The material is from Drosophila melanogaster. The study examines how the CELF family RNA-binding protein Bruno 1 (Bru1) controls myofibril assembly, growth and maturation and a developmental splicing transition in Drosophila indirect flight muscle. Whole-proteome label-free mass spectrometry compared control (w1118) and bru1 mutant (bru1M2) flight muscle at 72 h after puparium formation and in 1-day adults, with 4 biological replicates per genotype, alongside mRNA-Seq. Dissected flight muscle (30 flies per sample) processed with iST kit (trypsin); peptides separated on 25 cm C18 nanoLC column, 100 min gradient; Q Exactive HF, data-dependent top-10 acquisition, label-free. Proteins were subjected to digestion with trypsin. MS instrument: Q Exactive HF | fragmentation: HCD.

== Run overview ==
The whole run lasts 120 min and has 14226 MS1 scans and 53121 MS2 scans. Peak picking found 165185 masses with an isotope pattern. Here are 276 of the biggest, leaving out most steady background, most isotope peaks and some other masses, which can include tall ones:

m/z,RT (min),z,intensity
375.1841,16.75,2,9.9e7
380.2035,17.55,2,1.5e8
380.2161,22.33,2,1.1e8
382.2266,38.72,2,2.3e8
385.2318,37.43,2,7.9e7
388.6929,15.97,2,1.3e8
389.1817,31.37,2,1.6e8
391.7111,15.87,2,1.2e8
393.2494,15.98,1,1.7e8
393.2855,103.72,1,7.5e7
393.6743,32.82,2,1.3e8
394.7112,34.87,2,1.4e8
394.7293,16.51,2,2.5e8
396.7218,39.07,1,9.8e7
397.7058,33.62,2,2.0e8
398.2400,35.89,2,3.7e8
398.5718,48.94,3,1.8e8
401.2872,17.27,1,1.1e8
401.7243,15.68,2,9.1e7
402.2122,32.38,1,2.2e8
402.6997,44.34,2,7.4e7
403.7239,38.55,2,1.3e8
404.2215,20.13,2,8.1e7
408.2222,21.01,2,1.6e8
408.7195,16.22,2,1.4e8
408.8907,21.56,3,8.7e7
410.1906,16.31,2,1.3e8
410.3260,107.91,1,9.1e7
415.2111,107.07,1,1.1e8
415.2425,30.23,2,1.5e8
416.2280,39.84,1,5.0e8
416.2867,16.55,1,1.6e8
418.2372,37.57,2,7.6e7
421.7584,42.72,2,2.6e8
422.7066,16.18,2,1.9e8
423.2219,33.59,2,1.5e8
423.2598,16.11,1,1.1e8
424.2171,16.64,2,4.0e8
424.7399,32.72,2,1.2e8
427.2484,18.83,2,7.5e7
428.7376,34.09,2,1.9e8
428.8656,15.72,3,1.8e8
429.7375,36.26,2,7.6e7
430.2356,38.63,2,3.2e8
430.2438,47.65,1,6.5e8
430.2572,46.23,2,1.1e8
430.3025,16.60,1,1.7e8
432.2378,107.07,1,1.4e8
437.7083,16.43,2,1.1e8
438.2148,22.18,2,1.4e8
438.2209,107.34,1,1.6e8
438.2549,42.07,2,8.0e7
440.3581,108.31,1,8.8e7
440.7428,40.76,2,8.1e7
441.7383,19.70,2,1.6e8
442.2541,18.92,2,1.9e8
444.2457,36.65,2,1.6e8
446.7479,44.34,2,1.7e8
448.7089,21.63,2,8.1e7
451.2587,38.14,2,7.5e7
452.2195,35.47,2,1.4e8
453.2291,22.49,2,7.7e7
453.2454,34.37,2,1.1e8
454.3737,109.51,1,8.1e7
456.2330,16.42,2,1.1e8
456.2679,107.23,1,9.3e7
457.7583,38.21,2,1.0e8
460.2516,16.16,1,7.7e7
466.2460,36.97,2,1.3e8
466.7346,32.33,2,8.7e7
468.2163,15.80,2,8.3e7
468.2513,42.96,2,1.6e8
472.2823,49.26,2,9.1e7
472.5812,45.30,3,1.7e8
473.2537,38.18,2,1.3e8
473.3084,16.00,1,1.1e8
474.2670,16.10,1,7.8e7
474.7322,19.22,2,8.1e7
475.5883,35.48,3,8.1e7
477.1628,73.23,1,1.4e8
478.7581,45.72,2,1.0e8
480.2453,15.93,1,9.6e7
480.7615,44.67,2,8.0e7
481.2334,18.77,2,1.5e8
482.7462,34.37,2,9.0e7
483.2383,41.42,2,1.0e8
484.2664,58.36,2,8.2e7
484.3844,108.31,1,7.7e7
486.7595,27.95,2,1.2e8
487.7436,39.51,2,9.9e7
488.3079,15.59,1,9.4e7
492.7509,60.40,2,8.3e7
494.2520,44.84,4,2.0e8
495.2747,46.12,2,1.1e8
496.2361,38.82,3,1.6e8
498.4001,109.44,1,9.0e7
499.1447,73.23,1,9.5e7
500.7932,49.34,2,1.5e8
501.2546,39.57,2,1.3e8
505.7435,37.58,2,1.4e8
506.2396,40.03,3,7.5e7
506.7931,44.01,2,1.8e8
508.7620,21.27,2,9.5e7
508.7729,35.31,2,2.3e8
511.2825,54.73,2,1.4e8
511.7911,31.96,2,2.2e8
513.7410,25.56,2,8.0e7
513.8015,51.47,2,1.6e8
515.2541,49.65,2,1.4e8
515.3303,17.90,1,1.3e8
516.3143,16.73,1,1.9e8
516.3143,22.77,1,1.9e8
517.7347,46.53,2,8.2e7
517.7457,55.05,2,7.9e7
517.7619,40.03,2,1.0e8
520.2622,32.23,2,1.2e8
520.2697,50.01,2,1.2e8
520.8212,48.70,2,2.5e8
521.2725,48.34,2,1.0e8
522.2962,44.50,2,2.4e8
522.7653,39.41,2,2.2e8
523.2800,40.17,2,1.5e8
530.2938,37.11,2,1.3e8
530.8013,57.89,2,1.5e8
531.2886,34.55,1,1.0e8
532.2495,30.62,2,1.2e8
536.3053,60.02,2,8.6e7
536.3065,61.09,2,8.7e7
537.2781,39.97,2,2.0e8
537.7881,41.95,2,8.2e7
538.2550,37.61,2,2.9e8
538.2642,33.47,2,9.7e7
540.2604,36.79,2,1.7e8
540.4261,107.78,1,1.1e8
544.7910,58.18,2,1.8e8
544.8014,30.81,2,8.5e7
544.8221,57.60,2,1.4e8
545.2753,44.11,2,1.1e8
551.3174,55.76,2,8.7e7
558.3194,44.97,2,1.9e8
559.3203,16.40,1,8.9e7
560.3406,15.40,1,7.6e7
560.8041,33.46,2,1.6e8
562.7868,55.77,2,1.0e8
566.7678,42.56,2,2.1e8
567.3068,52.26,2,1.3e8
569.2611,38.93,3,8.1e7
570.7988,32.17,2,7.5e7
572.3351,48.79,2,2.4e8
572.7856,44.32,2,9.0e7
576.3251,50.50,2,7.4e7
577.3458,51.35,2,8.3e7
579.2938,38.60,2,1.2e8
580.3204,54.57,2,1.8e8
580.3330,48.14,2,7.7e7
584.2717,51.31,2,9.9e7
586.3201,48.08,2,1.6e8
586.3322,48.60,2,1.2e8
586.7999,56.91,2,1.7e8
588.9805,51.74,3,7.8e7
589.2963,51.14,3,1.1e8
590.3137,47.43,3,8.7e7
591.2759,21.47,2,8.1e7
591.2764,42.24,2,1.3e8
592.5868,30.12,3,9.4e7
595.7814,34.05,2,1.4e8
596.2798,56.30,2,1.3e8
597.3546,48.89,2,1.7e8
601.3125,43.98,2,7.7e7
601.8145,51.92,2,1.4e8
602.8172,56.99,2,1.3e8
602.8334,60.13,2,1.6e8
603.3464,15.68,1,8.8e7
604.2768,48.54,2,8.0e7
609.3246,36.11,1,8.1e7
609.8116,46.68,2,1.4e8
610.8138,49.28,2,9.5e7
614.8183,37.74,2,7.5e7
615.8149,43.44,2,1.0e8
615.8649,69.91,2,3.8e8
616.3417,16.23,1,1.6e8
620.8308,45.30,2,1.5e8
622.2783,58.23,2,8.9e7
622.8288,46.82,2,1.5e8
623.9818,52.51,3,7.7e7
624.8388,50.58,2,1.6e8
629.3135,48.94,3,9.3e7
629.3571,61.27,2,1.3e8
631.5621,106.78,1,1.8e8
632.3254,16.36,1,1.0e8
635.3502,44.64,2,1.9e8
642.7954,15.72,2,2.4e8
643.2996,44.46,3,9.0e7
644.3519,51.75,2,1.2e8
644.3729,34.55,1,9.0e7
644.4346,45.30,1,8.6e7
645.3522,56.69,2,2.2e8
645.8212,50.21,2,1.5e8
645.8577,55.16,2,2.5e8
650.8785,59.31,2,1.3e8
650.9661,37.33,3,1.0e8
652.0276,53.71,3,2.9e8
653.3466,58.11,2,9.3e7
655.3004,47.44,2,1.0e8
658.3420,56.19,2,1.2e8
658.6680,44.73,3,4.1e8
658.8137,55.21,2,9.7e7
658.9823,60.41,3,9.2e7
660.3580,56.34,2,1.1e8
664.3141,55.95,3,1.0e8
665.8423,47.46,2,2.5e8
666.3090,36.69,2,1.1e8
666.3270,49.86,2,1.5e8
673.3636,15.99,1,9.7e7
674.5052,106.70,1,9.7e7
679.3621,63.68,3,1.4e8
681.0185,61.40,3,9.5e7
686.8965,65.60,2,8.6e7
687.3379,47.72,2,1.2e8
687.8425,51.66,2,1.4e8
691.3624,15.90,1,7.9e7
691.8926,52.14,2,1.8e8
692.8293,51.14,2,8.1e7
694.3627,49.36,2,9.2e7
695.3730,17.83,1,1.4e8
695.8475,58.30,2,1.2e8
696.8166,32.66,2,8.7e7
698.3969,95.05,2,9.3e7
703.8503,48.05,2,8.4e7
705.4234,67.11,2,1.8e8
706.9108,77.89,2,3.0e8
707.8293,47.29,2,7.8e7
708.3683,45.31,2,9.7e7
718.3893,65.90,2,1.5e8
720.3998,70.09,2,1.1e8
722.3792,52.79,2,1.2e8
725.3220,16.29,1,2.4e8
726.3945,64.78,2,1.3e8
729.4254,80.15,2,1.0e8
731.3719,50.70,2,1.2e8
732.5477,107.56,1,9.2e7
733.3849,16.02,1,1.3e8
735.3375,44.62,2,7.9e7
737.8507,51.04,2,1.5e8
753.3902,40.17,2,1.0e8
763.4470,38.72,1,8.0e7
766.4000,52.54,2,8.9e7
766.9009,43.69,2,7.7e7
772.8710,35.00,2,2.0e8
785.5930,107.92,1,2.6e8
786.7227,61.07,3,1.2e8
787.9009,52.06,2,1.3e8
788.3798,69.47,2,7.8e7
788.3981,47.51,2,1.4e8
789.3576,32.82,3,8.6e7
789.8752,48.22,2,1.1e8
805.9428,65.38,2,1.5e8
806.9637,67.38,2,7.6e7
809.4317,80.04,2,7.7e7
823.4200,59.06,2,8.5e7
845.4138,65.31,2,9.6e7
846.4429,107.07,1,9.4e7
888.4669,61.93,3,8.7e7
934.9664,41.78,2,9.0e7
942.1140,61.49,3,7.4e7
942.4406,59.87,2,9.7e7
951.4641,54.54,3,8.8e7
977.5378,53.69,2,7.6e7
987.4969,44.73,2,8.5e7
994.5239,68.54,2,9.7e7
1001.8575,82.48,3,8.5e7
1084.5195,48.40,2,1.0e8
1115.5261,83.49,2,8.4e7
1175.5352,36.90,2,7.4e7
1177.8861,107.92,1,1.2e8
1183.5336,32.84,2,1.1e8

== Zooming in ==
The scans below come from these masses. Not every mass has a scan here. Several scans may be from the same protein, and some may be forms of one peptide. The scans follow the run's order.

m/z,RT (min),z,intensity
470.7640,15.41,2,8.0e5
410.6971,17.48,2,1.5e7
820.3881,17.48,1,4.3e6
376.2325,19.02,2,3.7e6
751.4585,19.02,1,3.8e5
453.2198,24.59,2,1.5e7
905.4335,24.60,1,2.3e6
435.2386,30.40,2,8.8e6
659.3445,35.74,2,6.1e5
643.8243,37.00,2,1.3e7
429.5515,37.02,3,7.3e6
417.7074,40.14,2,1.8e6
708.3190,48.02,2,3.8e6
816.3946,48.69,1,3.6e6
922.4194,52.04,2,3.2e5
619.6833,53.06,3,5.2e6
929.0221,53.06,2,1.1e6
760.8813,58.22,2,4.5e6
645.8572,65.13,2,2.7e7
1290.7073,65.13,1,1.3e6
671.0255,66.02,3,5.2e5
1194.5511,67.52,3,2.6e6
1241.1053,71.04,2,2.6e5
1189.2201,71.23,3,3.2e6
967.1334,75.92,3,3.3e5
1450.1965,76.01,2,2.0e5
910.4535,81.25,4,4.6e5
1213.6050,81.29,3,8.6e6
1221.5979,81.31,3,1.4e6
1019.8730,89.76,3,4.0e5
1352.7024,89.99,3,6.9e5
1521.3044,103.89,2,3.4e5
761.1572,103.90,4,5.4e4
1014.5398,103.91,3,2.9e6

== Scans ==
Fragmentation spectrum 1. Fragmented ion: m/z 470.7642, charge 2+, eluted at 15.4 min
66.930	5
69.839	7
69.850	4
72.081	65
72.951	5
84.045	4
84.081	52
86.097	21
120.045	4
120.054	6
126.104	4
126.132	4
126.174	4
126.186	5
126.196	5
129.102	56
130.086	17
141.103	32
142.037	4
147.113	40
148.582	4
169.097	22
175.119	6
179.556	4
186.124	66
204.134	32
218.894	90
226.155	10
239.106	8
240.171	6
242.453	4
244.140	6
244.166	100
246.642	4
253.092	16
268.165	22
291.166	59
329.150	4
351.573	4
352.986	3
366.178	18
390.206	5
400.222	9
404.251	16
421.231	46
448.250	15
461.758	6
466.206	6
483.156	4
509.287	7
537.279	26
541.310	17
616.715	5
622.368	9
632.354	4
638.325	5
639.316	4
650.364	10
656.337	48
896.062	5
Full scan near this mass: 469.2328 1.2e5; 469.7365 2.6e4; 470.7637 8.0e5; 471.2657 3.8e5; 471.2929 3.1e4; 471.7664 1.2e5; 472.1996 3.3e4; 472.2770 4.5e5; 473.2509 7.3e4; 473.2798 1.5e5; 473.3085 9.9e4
Candidate sequences:
#1 VK[Carbamidomethyl]DHISGK | favoured, 75%
#2 none of these | outside chance, 25%
Protein: Glycerol-3-phosphate dehydrogenase (Gpo1, Q7K569), if the peptide is right
Fragment annotation:
72.081  immonium V
84.081  immonium K-NH3
86.097  immonium L/I
129.102  y1-H2O
130.086  y1-NH3
147.113  y1
186.124  y2-H2O
204.134  y2
253.092  int. DH
268.165  b2-NH3
291.166  y3
366.178  int. DHI
400.222  b3
404.251  y4
421.231  y7^2
461.758  p-H2O^2
509.287  a4
537.279  b4
541.310  y5
622.368  a5
632.354  b5-H2O
638.325  y6-H2O
639.316  y6-NH3
650.364  b5
656.337  y6

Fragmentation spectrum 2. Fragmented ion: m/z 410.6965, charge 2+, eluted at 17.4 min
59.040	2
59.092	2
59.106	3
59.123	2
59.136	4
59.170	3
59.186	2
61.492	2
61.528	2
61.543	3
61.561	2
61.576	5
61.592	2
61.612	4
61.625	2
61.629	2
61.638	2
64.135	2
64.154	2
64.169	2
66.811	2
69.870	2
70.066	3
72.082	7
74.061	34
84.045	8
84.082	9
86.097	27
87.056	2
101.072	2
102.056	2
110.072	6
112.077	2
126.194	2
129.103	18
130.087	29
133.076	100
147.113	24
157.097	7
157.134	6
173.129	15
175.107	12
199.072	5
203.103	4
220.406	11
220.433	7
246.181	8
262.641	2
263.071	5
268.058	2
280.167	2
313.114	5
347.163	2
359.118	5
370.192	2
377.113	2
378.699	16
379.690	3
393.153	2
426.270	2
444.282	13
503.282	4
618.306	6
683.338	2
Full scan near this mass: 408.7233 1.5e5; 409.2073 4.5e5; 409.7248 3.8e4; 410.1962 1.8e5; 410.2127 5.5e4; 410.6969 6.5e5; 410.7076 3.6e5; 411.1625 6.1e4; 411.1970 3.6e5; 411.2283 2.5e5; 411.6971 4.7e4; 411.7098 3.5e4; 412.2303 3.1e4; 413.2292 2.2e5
Candidate sequences:
#1 M[Oxidation]DNPTVK | secure, 99%
Protein: Glycerol-3-phosphate dehydrogenase (Gpo1, Q7K569)
Fragment annotation:
70.066  immonium P
72.082  immonium V
74.061  immonium T
84.082  immonium K-NH3
87.056  immonium N
129.103  y1-H2O
130.087  y1-NH3
147.113  y1
199.072  b2-CH4SO
246.181  y2
263.071  b2
313.114  b3-CH4SO
377.113  b3
378.699  p-CH4SO^2
426.270  y4-H2O
444.282  y4

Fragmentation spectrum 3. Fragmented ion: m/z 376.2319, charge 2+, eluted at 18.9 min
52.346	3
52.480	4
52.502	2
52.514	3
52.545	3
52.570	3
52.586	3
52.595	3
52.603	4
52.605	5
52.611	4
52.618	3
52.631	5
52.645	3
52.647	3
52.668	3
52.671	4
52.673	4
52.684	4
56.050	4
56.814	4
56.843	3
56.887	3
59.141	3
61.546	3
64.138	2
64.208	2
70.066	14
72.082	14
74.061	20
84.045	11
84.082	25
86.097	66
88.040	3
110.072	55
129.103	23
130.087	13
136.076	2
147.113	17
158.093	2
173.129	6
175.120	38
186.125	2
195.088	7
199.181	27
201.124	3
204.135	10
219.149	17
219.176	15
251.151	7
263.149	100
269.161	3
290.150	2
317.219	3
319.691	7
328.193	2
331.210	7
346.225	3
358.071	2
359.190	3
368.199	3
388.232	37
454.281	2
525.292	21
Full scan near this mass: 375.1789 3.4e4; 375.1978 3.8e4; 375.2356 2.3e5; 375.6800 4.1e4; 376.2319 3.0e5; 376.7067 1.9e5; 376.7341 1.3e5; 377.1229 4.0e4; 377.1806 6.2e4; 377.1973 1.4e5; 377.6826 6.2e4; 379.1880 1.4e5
Candidate sequences:
#1 LIHGGVR | probable, 85%
#2 none of these | outside chance, 15%
Protein: Glycerol-3-phosphate dehydrogenase (Gpo1, Q7K569)
Fragment annotation:
72.082  immonium V
86.097  immonium L/I
110.072  immonium H
158.093  y1-NH3
175.120  y1
195.088  int. HG
199.181  a2
251.151  int. IH
263.149  y5^2
319.691  y6^2
331.210  y3
346.225  b3-H2O
388.232  y4
525.292  y5

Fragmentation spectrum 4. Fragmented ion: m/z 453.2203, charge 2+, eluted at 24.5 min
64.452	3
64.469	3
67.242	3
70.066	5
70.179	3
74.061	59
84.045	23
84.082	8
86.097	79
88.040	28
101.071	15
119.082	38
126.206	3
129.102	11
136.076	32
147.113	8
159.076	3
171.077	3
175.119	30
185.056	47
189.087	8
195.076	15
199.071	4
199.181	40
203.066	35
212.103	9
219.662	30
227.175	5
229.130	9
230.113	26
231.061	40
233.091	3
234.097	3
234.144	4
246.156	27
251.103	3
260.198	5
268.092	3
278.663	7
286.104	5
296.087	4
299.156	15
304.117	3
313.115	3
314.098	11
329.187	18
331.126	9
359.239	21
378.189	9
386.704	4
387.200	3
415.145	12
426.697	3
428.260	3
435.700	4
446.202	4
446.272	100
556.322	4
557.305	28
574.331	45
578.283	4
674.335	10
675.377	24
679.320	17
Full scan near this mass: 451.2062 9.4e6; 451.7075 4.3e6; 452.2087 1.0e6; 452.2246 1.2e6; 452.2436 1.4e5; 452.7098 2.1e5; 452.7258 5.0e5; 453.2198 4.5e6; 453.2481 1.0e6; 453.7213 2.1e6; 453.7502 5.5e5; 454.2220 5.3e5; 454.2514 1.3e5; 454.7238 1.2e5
Candidate sequences:
#1 DDTQSLAR | secure, 99%
Protein: Glycerol-3-phosphate dehydrogenase (Gpo1, Q7K569)
Fragment annotation:
74.061  immonium T
84.045  immonium Q-NH3
86.097  immonium L/I
88.040  a1
101.071  immonium Q
175.119  y1
203.066  a2
212.103  int. TQ-H2O
229.130  y2-NH3
230.113  int. TQ
231.061  b2
246.156  y2
278.663  y5-H2O^2
304.117  a3
314.098  b3-H2O
329.187  y6-H2O^2
359.239  y3
386.704  y7-H2O^2
428.260  y4-H2O
446.272  y4
556.322  y5-H2O
557.305  y5-NH3
574.331  y5
675.377  y6

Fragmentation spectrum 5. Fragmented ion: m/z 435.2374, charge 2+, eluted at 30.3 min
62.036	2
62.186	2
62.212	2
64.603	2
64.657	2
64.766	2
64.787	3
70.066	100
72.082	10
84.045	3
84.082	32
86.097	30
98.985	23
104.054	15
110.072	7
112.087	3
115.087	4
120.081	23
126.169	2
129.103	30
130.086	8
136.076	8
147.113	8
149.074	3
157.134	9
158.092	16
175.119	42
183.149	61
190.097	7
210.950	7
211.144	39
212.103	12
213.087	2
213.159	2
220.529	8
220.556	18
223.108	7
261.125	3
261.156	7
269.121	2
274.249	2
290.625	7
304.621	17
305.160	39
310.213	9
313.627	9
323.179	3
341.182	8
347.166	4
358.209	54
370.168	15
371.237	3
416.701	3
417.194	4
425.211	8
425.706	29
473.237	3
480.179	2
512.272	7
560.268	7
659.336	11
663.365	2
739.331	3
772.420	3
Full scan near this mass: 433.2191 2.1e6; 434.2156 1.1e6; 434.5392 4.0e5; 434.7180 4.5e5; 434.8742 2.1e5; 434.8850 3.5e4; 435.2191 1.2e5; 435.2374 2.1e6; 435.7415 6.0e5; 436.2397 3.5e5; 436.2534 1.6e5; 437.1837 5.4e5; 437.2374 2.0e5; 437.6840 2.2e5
Candidate sequences:
#1 PLVSDPNK | probable, 90%
Protein: Glycerol-3-phosphate dehydrogenase (Gpo1, Q7K569)
Fragment annotation:
70.066  immonium P
72.082  immonium V
84.082  immonium K-NH3
86.097  immonium L/I
129.103  y1-H2O
130.086  y1-NH3
147.113  y1
183.149  a2
211.144  b2
212.103  int. PN
213.087  int. DP
213.159  int. LV
261.156  y2
310.213  b3
341.182  y3-NH3
358.209  y3
473.237  y4
512.272  b5
560.268  y5
659.336  y6
772.420  y7

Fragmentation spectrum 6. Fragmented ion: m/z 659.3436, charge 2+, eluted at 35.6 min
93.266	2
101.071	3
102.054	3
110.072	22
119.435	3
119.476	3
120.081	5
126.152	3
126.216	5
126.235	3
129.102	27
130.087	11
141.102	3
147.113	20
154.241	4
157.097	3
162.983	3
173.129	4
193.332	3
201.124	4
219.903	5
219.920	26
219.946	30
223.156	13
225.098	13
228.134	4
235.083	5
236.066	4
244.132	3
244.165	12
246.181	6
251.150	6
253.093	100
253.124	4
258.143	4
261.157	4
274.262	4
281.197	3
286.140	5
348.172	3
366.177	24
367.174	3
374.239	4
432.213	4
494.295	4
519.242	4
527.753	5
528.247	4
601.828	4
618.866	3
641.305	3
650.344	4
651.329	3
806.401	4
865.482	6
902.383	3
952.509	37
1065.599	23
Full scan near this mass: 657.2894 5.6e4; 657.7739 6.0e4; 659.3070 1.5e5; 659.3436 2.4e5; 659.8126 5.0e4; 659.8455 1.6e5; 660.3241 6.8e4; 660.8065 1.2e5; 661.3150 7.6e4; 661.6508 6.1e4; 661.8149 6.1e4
Candidate sequences:
#1 DHISGK[Carbamidomethyl]EFTVK | uncertain, 50%
#2 DHISGKE[Carbamidomethyl]FTVK | outside chance, 20%
#3 none of these | outside chance, 30%
Protein: Glycerol-3-phosphate dehydrogenase (Gpo1, Q7K569), if the peptide is right
Fragment annotation (best match):
102.054  immonium E
110.072  immonium H
120.081  immonium F
129.102  y1-H2O
130.087  y1-NH3
147.113  y1
173.129  int. IS-CO
201.124  int. IS
223.156  int. HI-CO
225.098  a2
235.083  b2-H2O
246.181  y2
251.150  int. HI
253.093  b2
258.143  int. ISG
366.177  b3
494.295  y4
527.753  b9-H2O^2
528.247  b9-NH3^2
601.828  y10^2
865.482  y7
952.509  y8
1065.599  y9

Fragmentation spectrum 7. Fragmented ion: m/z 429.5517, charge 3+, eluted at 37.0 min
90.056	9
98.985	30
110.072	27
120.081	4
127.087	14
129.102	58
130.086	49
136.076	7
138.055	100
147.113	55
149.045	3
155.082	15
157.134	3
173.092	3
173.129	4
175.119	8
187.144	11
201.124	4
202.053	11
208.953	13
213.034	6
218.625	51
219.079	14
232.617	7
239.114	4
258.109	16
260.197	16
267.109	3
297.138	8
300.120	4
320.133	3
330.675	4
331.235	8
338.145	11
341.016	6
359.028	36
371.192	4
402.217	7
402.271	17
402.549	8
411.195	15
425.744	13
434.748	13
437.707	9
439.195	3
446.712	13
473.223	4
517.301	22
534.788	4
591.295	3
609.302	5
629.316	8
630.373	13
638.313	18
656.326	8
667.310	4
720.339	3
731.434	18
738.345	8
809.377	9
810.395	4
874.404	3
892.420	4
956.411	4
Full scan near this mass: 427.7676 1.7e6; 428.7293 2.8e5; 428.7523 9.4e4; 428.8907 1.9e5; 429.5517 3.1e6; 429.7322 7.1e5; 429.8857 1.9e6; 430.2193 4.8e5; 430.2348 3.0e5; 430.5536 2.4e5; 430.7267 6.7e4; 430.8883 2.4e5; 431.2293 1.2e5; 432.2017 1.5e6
Candidate sequences:
#1 AM[Oxidation]AEHTIDAAIK | secure, 99%
Protein: Glycerol-3-phosphate dehydrogenase (Gpo1, Q7K569)
Fragment annotation:
110.072  immonium H
129.102  y1-H2O
130.086  y1-NH3
147.113  y1
155.082  b2-CH4SO
219.079  b2
258.109  int. DAA
260.197  y2
320.133  b6-H2O^2
331.235  y3
338.145  int. AEH
371.192  int. IDAA
402.271  y4
425.744  y8-H2O^2
434.748  y8^2
439.195  int. AEHT
517.301  y5
534.788  y10^2
731.434  y7
892.420  b9-CH4SO
956.411  b9

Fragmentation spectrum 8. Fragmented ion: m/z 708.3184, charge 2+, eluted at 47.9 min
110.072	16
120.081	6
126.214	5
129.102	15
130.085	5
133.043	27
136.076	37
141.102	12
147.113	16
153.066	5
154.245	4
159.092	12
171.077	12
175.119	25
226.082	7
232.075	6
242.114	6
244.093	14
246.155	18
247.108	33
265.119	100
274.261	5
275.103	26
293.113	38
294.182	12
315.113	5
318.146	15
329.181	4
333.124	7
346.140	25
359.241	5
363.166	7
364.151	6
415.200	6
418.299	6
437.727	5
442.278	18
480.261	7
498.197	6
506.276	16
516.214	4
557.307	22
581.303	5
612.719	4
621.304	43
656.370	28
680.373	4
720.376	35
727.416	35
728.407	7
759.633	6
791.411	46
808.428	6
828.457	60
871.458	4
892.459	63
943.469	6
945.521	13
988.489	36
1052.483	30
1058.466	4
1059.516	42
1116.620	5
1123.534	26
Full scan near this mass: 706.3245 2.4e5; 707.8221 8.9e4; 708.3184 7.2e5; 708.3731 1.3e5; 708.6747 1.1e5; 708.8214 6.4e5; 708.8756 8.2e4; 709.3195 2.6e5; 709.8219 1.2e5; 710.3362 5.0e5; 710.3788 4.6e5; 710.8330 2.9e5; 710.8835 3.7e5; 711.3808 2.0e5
Candidate sequences:
#1 EYAC[Carbamidomethyl]TAVDM[Oxidation]IAR | secure, 99%
Protein: Glycerol-3-phosphate dehydrogenase (Gpo1, Q7K569)
Fragment annotation:
133.043  immonium C(cam)
136.076  immonium Y
175.119  y1
232.075  int. AC[Carbamidomethyl]
246.155  y2
265.119  a2
275.103  b2-H2O
293.113  b2
315.113  int. AC[Carbamidomethyl]T-H2O
333.124  int. AC[Carbamidomethyl]T
346.140  b3-H2O
359.241  y3
364.151  b3
437.727  y8-H2O^2
442.278  y4-CH4SO
506.276  y4
557.307  y5-CH4SO
621.304  y5
656.370  y6-CH4SO
720.376  y6
791.411  y7
828.457  y8-CH4SO
892.459  y8
988.489  y9-CH4SO
1052.483  y9
1123.534  y10

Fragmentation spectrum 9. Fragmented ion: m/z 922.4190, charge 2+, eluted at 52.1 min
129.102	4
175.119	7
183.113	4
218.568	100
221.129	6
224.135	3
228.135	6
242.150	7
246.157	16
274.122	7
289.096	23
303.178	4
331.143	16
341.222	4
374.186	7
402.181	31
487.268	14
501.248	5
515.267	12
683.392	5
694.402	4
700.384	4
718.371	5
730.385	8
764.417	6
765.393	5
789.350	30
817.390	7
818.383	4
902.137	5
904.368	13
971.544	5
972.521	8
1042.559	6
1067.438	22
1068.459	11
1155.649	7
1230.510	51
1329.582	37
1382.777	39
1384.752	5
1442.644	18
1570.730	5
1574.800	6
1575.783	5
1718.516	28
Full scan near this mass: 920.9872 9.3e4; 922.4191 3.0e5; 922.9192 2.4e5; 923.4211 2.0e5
Candidate sequences:
#1 LC[Carbamidomethyl]GAIVYYDGQQDDAR | secure, 99%
Protein: Glycerol-3-phosphate dehydrogenase (Gpo1, Q7K569)
Fragment annotation:
175.119  y1
242.150  int. GAI
246.157  y2
274.122  b2
289.096  int. C[Carbamidomethyl]GA
331.143  b3
374.186  a4
402.181  b4
487.268  a5
515.267  b5
789.350  y7
904.368  y8
1067.438  y9
1230.510  y10
1329.582  y11
1442.644  y12
1570.730  y14

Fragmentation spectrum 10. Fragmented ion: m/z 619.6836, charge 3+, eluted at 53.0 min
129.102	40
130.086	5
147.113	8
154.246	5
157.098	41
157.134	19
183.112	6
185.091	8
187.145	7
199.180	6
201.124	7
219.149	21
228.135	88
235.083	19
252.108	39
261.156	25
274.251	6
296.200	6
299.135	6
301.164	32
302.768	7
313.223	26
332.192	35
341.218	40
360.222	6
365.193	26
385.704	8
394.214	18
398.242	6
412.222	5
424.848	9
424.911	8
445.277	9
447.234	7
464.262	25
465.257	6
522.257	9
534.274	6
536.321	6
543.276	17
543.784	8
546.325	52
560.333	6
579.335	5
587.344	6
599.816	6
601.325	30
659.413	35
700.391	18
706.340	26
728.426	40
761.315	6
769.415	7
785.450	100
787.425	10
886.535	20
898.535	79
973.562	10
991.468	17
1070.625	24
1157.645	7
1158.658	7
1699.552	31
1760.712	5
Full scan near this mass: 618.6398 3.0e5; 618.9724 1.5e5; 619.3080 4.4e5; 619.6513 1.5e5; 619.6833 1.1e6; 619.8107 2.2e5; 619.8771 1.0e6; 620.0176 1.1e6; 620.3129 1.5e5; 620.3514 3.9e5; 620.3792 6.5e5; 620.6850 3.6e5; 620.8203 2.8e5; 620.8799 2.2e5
Candidate sequences:
#1 NHIVHVSPSNLITIAGGK | secure, 99%
Protein: Glycerol-3-phosphate dehydrogenase (Gpo1, Q7K569)
Fragment annotation:
129.102  y1-H2O
130.086  y1-NH3
147.113  y1
157.098  int. SP-CO
185.091  int. SP
228.135  int. NL
235.083  b2-NH3
252.108  b2
261.156  y3
299.135  int. PSN
301.164  b5^2
332.192  y4
341.218  int. NLI
365.193  b3
385.704  b7-NH3^2
394.214  b7^2
412.222  int. PSNL
445.277  y5
447.234  b4-NH3
464.262  b4
534.274  b10-H2O^2
543.276  b10^2
546.325  y6
579.335  y12^2
599.816  b11^2
601.325  b5
659.413  y7
700.391  b6
769.415  b7-H2O
787.425  b7
886.535  y9
973.562  y10
1070.625  y11
1157.645  y12
1158.658  y12+i

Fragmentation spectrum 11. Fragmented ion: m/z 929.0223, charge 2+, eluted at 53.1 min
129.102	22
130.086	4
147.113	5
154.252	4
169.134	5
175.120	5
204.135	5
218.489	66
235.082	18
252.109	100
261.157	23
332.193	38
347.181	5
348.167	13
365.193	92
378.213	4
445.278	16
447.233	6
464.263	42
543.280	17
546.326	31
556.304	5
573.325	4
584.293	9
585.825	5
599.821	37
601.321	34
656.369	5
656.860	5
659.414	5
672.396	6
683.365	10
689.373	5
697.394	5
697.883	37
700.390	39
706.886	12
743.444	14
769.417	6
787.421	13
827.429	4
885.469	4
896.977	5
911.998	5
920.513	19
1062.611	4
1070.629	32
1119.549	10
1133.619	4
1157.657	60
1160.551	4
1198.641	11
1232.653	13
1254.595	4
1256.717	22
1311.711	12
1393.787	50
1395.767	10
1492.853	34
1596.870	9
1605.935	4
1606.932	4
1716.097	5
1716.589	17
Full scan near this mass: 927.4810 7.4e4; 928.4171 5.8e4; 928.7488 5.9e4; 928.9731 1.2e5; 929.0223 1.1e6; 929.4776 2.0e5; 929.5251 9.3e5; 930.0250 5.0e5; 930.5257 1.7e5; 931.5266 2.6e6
Same neutral mass as scan 10, at another charge and at about the same time. Recurring here: that scan's y1, y3, y4, y5, y6, y7, y11 and y12.
Candidate sequences:
#1 NHIVHVSPSNLITIAGGK | secure, 99%
Protein: Glycerol-3-phosphate dehydrogenase (Gpo1, Q7K569)
Fragment annotation:
129.102  y1-H2O
130.086  y1-NH3
147.113  y1
204.135  y2
235.082  b2-NH3
252.109  b2
261.157  y3
332.193  y4
347.181  b3-H2O
348.167  b3-NH3
365.193  b3
445.278  y5
447.233  b4-NH3
464.263  b4
543.280  b10^2
546.326  y6
573.325  a5
584.293  b5-NH3
599.821  b11^2
601.321  b5
656.369  b12^2
659.414  y7
672.396  a6
683.365  b6-NH3
697.394  y14^2
697.883  b13-H2O^2
700.390  b6
706.886  b13^2
769.417  b7-H2O
787.421  b7
920.513  p-NH3^2
1070.629  y11
1157.657  y12
1198.641  b11
1256.717  y13
1311.711  b12
1393.787  y14
1492.853  y15
1605.935  y16
1606.932  y16+i

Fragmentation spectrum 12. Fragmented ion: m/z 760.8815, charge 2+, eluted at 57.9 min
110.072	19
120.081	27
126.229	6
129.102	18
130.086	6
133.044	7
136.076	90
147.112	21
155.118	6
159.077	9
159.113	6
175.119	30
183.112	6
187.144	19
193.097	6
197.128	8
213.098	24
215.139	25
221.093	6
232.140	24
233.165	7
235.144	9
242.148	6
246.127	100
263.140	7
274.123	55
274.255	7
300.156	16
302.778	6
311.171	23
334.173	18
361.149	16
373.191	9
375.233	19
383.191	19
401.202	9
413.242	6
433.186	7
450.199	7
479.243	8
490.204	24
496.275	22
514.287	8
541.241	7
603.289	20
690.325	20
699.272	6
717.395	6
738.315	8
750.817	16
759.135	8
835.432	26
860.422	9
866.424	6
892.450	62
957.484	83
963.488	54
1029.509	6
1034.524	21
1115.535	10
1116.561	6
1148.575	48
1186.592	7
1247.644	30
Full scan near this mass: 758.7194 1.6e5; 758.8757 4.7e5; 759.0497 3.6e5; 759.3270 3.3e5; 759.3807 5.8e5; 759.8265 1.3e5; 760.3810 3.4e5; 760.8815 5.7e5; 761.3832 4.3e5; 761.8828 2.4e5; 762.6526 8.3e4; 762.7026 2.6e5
Candidate sequences:
#1 C[Carbamidomethyl]IVNAAGPFTDSIR | secure, 99%
Protein: Glycerol-3-phosphate dehydrogenase (Gpo1, Q7K569)
Fragment annotation:
120.081  immonium F
133.044  a1
175.119  y1
246.127  a2
274.123  b2
373.191  b3
375.233  y3
541.241  b5-NH3
835.432  y7
892.450  y8
963.488  y9
1034.524  y10
1148.575  y11
1247.644  y12

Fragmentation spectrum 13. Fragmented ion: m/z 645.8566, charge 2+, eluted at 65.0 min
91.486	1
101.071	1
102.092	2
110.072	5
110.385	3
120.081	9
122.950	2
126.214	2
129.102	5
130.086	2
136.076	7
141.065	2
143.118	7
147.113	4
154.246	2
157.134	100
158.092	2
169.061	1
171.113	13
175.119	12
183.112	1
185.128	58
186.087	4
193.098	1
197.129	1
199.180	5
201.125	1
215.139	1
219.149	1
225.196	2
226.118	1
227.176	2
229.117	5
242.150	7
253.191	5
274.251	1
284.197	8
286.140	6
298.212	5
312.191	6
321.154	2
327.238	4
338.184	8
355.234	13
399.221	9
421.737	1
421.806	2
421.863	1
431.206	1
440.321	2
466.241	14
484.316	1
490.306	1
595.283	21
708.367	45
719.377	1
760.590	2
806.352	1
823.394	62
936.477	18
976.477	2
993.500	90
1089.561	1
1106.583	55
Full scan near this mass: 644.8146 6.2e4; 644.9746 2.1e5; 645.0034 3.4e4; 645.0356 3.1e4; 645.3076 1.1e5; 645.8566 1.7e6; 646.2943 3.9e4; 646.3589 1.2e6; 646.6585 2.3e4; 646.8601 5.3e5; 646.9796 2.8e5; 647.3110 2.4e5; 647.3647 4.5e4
Candidate sequences:
#1 AILGLDLEQYR | secure, 99%
Protein: Glycerol-3-phosphate dehydrogenase (Gpo1, Q7K569)
Fragment annotation:
101.071  immonium Q
136.076  immonium Y
143.118  int. LG-CO
157.134  a2
158.092  y1-NH3
171.113  int. LG
175.119  y1
185.128  b2
199.180  int. IL-CO
201.125  int. LD-CO
227.176  int. IL
229.117  int. LD
284.197  int. ILG
286.140  int. GLD
298.212  b3
321.154  y2-NH3
327.238  a4
338.184  y2
355.234  b4
399.221  int. LGLD
466.241  y3
595.283  y4
708.367  y5
823.394  y6
936.477  y7
976.477  y8-NH3
993.500  y8
1089.561  y9-NH3
1106.583  y9

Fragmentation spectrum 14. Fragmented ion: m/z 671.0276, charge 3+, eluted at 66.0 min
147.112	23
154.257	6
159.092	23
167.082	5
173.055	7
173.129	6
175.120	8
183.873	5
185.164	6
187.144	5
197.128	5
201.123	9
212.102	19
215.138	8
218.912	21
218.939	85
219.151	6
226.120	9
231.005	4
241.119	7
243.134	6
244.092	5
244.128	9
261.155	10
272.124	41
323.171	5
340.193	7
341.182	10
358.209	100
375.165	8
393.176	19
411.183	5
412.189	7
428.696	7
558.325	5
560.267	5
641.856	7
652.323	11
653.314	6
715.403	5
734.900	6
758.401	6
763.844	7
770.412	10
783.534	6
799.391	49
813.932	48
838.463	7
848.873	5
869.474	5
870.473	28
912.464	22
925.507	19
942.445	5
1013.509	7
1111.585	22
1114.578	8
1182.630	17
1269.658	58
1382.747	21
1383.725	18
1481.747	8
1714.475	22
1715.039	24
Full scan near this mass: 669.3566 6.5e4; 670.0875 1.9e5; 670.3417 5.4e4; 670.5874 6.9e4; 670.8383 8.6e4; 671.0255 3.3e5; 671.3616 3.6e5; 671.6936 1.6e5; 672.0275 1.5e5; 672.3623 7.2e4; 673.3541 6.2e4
Relative to scan 5, this peptide measures about 1141.60 Da heavier. Shared peaks include scan 5's y1, y2, y3 and y5.
Candidate sequences:
#1 GDVLSAWSGIRPLVSDPNK | secure, 99%
Protein: Glycerol-3-phosphate dehydrogenase (Gpo1, Q7K569)
Fragment annotation:
147.112  y1
159.092  immonium W
173.055  b2
244.128  a3
261.155  y2
272.124  b3
341.182  y3-NH3
358.209  y3
560.267  y5
641.856  y12^2
734.900  y13^2
770.412  y14^2
813.932  y15^2
869.474  y8
870.473  y16^2

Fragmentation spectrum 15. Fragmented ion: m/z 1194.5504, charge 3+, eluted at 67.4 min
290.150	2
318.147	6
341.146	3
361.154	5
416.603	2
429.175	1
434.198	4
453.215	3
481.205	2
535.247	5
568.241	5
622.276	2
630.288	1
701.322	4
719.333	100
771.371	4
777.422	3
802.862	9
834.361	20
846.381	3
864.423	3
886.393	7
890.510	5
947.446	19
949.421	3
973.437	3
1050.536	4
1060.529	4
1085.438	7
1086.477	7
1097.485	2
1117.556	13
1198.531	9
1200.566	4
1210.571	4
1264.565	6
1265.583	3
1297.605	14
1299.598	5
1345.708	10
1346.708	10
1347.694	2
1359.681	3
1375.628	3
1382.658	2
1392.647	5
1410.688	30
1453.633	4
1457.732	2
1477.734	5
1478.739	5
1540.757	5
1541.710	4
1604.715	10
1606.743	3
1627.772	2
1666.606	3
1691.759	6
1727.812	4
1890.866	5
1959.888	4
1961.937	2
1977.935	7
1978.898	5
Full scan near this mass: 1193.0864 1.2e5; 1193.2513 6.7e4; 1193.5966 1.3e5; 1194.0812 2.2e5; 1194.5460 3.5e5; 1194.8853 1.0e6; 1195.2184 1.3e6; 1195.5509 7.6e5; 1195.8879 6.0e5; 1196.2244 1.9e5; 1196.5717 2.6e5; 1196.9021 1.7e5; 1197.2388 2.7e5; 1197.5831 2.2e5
Candidate sequences:
#1 SIC[Carbamidomethyl]C[Carbamidomethyl]PSSGVHIVLPGYYSPDQM[Oxidation]GLLDPSTSDGR | secure, 99%
Protein: Glycerol-3-phosphate dehydrogenase (Gpo1, Q7K569)
Fragment annotation:
318.147  int. PGY
341.146  int. PDQ
361.154  b3
434.198  y4
481.205  int. PGYY
535.247  y5
568.241  int. PGYYS
622.276  y6
701.322  y7-H2O
719.333  y7
802.862  y15^2
834.361  y8
846.381  y16^2
864.423  b16^2
947.446  y9
1060.529  y10
1085.438  b10
1086.477  y20^2
1117.556  y11
1198.531  b11
1264.565  y12
1297.605  b12
1375.628  y13-NH3
1392.647  y13
1410.688  b13
1604.715  y15
1691.759  y16
1727.812  b16
1890.866  b17
1959.888  b18-H2O
1977.935  b18

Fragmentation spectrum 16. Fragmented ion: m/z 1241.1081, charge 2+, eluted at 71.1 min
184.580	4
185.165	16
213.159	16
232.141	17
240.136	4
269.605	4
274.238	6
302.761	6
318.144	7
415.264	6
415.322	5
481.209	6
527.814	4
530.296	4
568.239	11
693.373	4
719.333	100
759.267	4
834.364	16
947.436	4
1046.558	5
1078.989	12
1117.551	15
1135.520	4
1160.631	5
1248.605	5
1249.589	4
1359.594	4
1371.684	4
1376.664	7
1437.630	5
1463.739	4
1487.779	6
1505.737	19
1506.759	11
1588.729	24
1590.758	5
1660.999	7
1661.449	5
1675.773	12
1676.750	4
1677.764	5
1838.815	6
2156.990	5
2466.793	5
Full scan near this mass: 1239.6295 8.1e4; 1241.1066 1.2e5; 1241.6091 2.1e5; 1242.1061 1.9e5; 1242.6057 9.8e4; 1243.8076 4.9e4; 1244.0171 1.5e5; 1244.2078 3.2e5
Compared with scan 15, this peptide measures about 1100.43 Da lighter. The peaks in common include scan 15's y7, y8, y9 and y11.
Candidate sequences:
#1 IVLPGYYSPDQMGLLDPSTSDGR | secure, 99%
Protein: Glycerol-3-phosphate dehydrogenase (Gpo1, Q7K569)
Fragment annotation:
185.165  a2
213.159  b2
232.141  y2
318.144  int. PGY
481.209  int. PGYY
568.239  int. PGYYS
719.333  y7
834.364  y8
947.436  y9
1117.551  y11
1248.605  y12
1359.594  y13-NH3
1376.664  y13
1588.729  y15
1675.773  y16
1838.815  y17

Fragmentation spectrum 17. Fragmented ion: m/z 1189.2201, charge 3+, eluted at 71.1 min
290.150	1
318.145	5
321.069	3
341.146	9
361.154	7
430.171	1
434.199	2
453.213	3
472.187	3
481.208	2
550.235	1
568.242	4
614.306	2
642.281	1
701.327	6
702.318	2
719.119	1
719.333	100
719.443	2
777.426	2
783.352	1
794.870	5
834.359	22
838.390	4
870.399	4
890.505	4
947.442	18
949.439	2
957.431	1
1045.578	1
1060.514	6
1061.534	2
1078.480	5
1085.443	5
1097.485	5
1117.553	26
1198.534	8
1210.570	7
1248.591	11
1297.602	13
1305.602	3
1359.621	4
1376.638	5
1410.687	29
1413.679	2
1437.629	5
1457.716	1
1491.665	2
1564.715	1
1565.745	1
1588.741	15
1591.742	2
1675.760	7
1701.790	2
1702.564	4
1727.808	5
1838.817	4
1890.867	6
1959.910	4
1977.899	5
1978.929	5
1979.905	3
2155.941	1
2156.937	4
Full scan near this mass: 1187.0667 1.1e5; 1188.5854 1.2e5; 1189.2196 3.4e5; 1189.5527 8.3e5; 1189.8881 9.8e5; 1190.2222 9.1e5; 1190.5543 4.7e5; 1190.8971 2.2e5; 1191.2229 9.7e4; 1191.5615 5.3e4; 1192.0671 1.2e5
Relative to scan 15, this peptide measures about 15.99 Da lighter. Shared peaks include scan 15's b17, b18, y4, y7, y8, y9, y10 and y11. Moved by the same mass, divided by the ion's charge: scan 15's y12 to 1248.591, y13 to 1376.638, y15 to 1588.741, y15^2 to 794.870, y16 to 1675.760.
Candidate sequences:
#1 SIC[Carbamidomethyl]C[Carbamidomethyl]PSSGVHIVLPGYYSPDQMGLLDPSTSDGR | secure, 99%
Protein: Glycerol-3-phosphate dehydrogenase (Gpo1, Q7K569)
Fragment annotation:
318.145  int. PGY
321.069  int. C[Carbamidomethyl]C[Carbamidomethyl]
341.146  int. PDQ
361.154  b3
434.199  y4
472.187  int. PDQM
481.208  int. PGYY
568.242  int. PGYYS
701.327  y7-H2O
702.318  y7-NH3
719.333  y7
794.870  y15^2
834.359  y8
838.390  y16^2
947.442  y9
1060.514  y10
1078.480  y20^2
1085.443  b10
1117.553  y11
1198.534  b11
1248.591  y12
1297.602  b12
1359.621  y13-NH3
1376.638  y13
1410.687  b13
1491.665  y14
1588.741  y15
1675.760  y16
1727.808  b16
1838.817  y17
1890.867  b17
1959.910  b18-H2O
1977.899  b18
2155.941  y20

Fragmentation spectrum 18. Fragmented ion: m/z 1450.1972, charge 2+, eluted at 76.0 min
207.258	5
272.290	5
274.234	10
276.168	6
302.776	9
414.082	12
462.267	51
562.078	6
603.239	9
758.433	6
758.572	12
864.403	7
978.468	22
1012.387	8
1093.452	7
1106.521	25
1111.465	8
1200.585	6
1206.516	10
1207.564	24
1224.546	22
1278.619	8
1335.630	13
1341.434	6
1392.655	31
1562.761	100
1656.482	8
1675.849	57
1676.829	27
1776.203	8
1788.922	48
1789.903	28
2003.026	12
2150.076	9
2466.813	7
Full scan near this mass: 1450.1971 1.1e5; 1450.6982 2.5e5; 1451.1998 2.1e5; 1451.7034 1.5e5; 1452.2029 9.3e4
Candidate sequences:
#1 SLM[Oxidation]SGEEFDVLIIGGGATGAGC[Carbamidomethyl]ALDSVTR | secure, 99%
Protein: Glycerol-3-phosphate dehydrogenase (Gpo1, Q7K569)
Fragment annotation:
276.168  y2
462.267  y4
603.239  b6-H2O
978.468  y9
1012.387  b9
1093.452  b10-H2O
1106.521  y11
1111.465  b10
1206.516  b11-H2O
1207.564  y12
1224.546  b11
1278.619  y13
1335.630  y14
1392.655  y15
1562.761  y17
1675.849  y18
1788.922  y19
2003.026  y21
2150.076  y22

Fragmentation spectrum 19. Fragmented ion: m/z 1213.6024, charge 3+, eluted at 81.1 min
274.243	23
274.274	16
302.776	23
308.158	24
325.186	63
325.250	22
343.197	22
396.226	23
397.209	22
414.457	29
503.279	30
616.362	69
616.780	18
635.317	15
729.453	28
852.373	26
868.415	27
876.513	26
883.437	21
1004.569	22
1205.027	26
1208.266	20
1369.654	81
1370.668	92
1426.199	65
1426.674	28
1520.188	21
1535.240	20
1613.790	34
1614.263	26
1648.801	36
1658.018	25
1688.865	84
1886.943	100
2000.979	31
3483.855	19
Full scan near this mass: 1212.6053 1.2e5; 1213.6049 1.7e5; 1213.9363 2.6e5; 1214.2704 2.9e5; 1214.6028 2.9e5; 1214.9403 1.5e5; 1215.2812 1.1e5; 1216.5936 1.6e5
Candidate sequences:
#1 QTIAGTTDLPC[Carbamidomethyl]EITHNPTPTEDEIQFILNEIK | probable, 90%
Protein: Glycerol-3-phosphate dehydrogenase (Gpo1, Q7K569)
Fragment annotation:
325.186  b3-H2O
343.197  b3
396.226  b4-H2O
397.209  b4-NH3
503.279  y4
616.362  y5
729.453  y6
868.415  b16-NH3^2
876.513  y7
883.437  b9-H2O
1004.569  y8
1369.654  y23^2
1426.199  y24^2
1648.801  y29^2
1688.865  y14
1886.943  y16
2000.979  y17

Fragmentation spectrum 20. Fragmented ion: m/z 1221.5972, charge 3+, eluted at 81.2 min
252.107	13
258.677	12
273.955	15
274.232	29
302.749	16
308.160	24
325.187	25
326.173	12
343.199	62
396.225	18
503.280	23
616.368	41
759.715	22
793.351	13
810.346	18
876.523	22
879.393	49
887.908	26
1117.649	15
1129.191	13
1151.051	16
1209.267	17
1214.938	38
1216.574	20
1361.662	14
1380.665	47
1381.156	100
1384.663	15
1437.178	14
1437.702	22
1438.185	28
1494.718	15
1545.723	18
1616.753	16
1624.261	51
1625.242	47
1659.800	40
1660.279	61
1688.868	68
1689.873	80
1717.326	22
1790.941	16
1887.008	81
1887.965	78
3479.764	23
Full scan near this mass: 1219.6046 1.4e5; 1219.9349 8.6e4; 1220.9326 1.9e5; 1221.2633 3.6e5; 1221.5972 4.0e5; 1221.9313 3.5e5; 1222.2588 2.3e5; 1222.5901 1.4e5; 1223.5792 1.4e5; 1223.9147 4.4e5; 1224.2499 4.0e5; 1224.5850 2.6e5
Candidate sequences:
#1 QTIAGTTDLPC[Carbamidomethyl]EITHNPTPTEDEIQFILNEIK and an aluminium ion in place of three protons (+23.958 Da), position not fixed by the fragments | uncertain, 40%
#2 none of these | uncertain, 60%
Protein: Glycerol-3-phosphate dehydrogenase (Gpo1, Q7K569), if the peptide is right
Fragment annotation:
325.187  b3-H2O
326.173  b3-NH3
343.199  b3
396.225  b4-H2O
503.280  y4
616.368  y5
876.523  y7
1117.649  y9
1438.185  y24^2
1616.753  y28-NH3^2
1625.242  y28^2
1688.868  y14
1689.873  y14+i
1717.326  y30^2
1887.008  y16

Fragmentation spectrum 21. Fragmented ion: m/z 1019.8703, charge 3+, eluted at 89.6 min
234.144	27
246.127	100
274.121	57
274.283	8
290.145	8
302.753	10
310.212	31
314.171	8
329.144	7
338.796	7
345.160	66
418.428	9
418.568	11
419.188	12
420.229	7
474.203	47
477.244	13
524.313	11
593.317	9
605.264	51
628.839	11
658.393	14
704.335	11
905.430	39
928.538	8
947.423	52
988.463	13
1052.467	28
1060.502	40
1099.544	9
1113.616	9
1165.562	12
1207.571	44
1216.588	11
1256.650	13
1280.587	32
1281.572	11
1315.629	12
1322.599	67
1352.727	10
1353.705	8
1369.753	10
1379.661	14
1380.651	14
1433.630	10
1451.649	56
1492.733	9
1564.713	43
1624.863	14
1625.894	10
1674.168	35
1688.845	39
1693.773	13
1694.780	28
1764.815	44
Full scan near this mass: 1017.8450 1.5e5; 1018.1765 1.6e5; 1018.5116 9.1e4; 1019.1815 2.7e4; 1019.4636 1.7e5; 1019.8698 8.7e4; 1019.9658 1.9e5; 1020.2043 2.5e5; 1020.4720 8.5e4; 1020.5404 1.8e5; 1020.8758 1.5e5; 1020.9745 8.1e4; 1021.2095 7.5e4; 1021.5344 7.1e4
Candidate sequences:
#1 LAFLNVQAAQEALPVIVDIM[Oxidation]GEELGWSK | probable, 90%
Protein: Glycerol-3-phosphate dehydrogenase (Gpo1, Q7K569)
Fragment annotation:
234.144  y2
310.212  int. LPV
314.171  int. EAL
329.144  int. AQE
420.229  y3
477.244  y4
658.393  b6
905.430  y8
928.538  b9
1052.467  y9
1165.562  y10
1216.588  y11-CH4SO
1256.650  b12
1280.587  y11
1352.727  b13-NH3
1369.753  b13
1379.661  y12
1492.733  y13
1624.863  y15-CH4SO
1688.845  y15

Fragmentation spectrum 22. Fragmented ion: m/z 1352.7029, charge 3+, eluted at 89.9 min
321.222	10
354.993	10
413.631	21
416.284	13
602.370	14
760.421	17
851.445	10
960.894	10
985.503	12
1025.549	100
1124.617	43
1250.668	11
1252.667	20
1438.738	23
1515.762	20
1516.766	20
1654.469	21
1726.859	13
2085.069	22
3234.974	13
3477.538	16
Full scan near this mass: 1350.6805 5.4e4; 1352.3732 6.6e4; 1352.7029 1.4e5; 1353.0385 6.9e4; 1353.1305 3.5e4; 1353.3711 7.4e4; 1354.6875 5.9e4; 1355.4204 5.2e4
Candidate sequences:
#1 ATM[Oxidation]LESAPHLTHPLPIMLPVYTWWQVPYYWVGIK via the M+2 peak | uncertain, 55%
#2 none of these | uncertain, 45%
Protein: Glycerol-3-phosphate dehydrogenase (Gpo1, Q7K569), if the peptide is right
Fragment annotation:
416.284  y4
602.370  y5
985.503  b18^2
1025.549  y8
1124.617  y9
1252.667  y10
1438.738  y11
1515.762  b14
1516.766  b14+i
1726.859  b29^2
2085.069  y16

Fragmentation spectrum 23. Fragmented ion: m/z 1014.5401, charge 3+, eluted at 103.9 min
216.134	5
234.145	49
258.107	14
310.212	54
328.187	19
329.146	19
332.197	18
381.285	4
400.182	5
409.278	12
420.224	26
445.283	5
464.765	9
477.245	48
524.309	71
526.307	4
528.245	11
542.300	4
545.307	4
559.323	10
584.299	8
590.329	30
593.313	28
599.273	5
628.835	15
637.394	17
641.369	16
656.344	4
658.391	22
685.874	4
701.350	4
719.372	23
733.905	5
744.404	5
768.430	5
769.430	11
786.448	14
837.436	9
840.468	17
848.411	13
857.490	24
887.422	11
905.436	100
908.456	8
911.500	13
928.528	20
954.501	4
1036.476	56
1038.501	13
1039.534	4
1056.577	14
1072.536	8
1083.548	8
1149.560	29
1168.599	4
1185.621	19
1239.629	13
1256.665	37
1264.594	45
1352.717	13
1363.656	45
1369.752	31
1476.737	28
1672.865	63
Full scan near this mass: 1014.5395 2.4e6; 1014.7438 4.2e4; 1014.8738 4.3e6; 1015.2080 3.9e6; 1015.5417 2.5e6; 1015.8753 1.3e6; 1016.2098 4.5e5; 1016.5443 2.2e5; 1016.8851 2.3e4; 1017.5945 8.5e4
Relative to scan 21, the neutral mass is about 15.99 Da lighter. The peaks in common include scan 21's b6, b9, b12, b13, y2, y3, y4 and y8. Shifted by that mass: scan 21's y9 to 1036.476, y10 to 1149.560, y11 to 1264.594, y12 to 1363.656, y13 to 1476.737.
Candidate sequences:
#1 LAFLNVQAAQEALPVIVDIMGEELGWSK | secure, 99%
Protein: Glycerol-3-phosphate dehydrogenase (Gpo1, Q7K569)
Fragment annotation:
216.134  y2-H2O
234.145  y2
258.107  int. QE
310.212  int. LPV
328.187  int. IVD
329.146  int. AQE
332.197  b3
400.182  int. AAQE
409.278  int. PVIV
420.224  y3
445.283  b4
477.245  y4
524.309  int. PVIVD
542.300  b5-NH3
559.323  b5
590.329  y5
637.394  int. PVIVDI
641.369  b6-NH3
658.391  b6
719.372  y6
769.430  b7-NH3
786.448  b7
840.468  b8-NH3
848.411  y7
857.490  b8
887.422  y8-H2O
905.436  y8
911.500  b9-NH3
928.528  b9
1036.476  y9
1056.577  b10
1149.560  y10
1168.599  b11-NH3
1185.621  b11
1239.629  b12-NH3
1256.665  b12
1264.594  y11
1352.717  b13-NH3
1363.656  y12
1369.752  b13
1476.737  y13
1672.865  y15

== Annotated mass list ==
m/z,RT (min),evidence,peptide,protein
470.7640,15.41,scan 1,VK[Carbamidomethyl]DHISGK (uncertain),"Gpo1, if the peptide is right"
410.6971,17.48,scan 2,M[Oxidation]DNPTVK,Gpo1
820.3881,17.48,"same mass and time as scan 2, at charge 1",M[Oxidation]DNPTVK,Gpo1
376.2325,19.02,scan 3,LIHGGVR,Gpo1
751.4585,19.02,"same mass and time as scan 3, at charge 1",LIHGGVR,Gpo1
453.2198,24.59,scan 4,DDTQSLAR,Gpo1
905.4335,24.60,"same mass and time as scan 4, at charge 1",DDTQSLAR,Gpo1
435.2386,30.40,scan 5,PLVSDPNK,Gpo1
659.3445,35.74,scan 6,DHISGK[Carbamidomethyl]EFTVK (uncertain),"Gpo1, if the peptide is right"
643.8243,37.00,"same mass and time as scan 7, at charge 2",AM[Oxidation]AEHTIDAAIK,Gpo1
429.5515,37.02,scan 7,AM[Oxidation]AEHTIDAAIK,Gpo1
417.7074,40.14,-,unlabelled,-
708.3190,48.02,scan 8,EYAC[Carbamidomethyl]TAVDM[Oxidation]IAR,Gpo1
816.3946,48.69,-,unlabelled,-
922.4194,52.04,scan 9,LC[Carbamidomethyl]GAIVYYDGQQDDAR,Gpo1
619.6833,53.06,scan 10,NHIVHVSPSNLITIAGGK,Gpo1
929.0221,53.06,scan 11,NHIVHVSPSNLITIAGGK,Gpo1
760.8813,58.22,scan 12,C[Carbamidomethyl]IVNAAGPFTDSIR,Gpo1
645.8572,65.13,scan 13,AILGLDLEQYR,Gpo1
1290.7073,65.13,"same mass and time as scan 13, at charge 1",AILGLDLEQYR,Gpo1
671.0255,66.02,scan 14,GDVLSAWSGIRPLVSDPNK,Gpo1
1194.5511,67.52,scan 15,SIC[Carbamidomethyl]C[Carbamidomethyl]PSSGVHIVLPGYYSPDQM[Oxidation]GLLDPSTSDGR,Gpo1
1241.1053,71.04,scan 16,IVLPGYYSPDQMGLLDPSTSDGR,Gpo1
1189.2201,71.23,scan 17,SIC[Carbamidomethyl]C[Carbamidomethyl]PSSGVHIVLPGYYSPDQMGLLDPSTSDGR,Gpo1
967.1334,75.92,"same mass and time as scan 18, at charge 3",SLM[Oxidation]SGEEFDVLIIGGGATGAGC[Carbamidomethyl]ALDSVTR,Gpo1
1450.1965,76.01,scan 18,SLM[Oxidation]SGEEFDVLIIGGGATGAGC[Carbamidomethyl]ALDSVTR,Gpo1
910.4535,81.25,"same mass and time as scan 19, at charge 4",QTIAGTTDLPC[Carbamidomethyl]EITHNPTPTEDEIQFILNEIK,Gpo1
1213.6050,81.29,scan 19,QTIAGTTDLPC[Carbamidomethyl]EITHNPTPTEDEIQFILNEIK,Gpo1
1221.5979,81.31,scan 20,QTIAGTTDLPC[Carbamidomethyl]EITHNPTPTEDEIQFILNEIK + an aluminium ion in place of three protons (+23.958 Da) (site open) (only a guess),"Gpo1, if the peptide is right"
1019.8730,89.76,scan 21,LAFLNVQAAQEALPVIVDIM[Oxidation]GEELGWSK,Gpo1
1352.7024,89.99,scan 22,ATM[Oxidation]LESAPHLTHPLPIMLPVYTWWQVPYYWVGIK via the M+2 peak (uncertain),"Gpo1, if the peptide is right"
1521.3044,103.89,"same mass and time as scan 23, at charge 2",LAFLNVQAAQEALPVIVDIMGEELGWSK,Gpo1
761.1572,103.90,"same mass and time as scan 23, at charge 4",LAFLNVQAAQEALPVIVDIMGEELGWSK,Gpo1
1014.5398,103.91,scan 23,LAFLNVQAAQEALPVIVDIMGEELGWSK,Gpo1

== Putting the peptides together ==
- Scans 2, 3, 4, 5, 7, 8, 9, 10, 11, 12, 13, 14, 15, 16, 17, 18, 19, 21 and 23: 16 peptides of Glycerol-3-phosphate dehydrogenase (Gpo1, Q7K569). These scans cover residues 57-85, 108-114, 119-129, 206-221, 278-291, 293-332, 342-373, 385-429, 435-446, 538-549 and 553-580 of its 724 residues. Scans 1, 6, 20 and 22 may belong here too.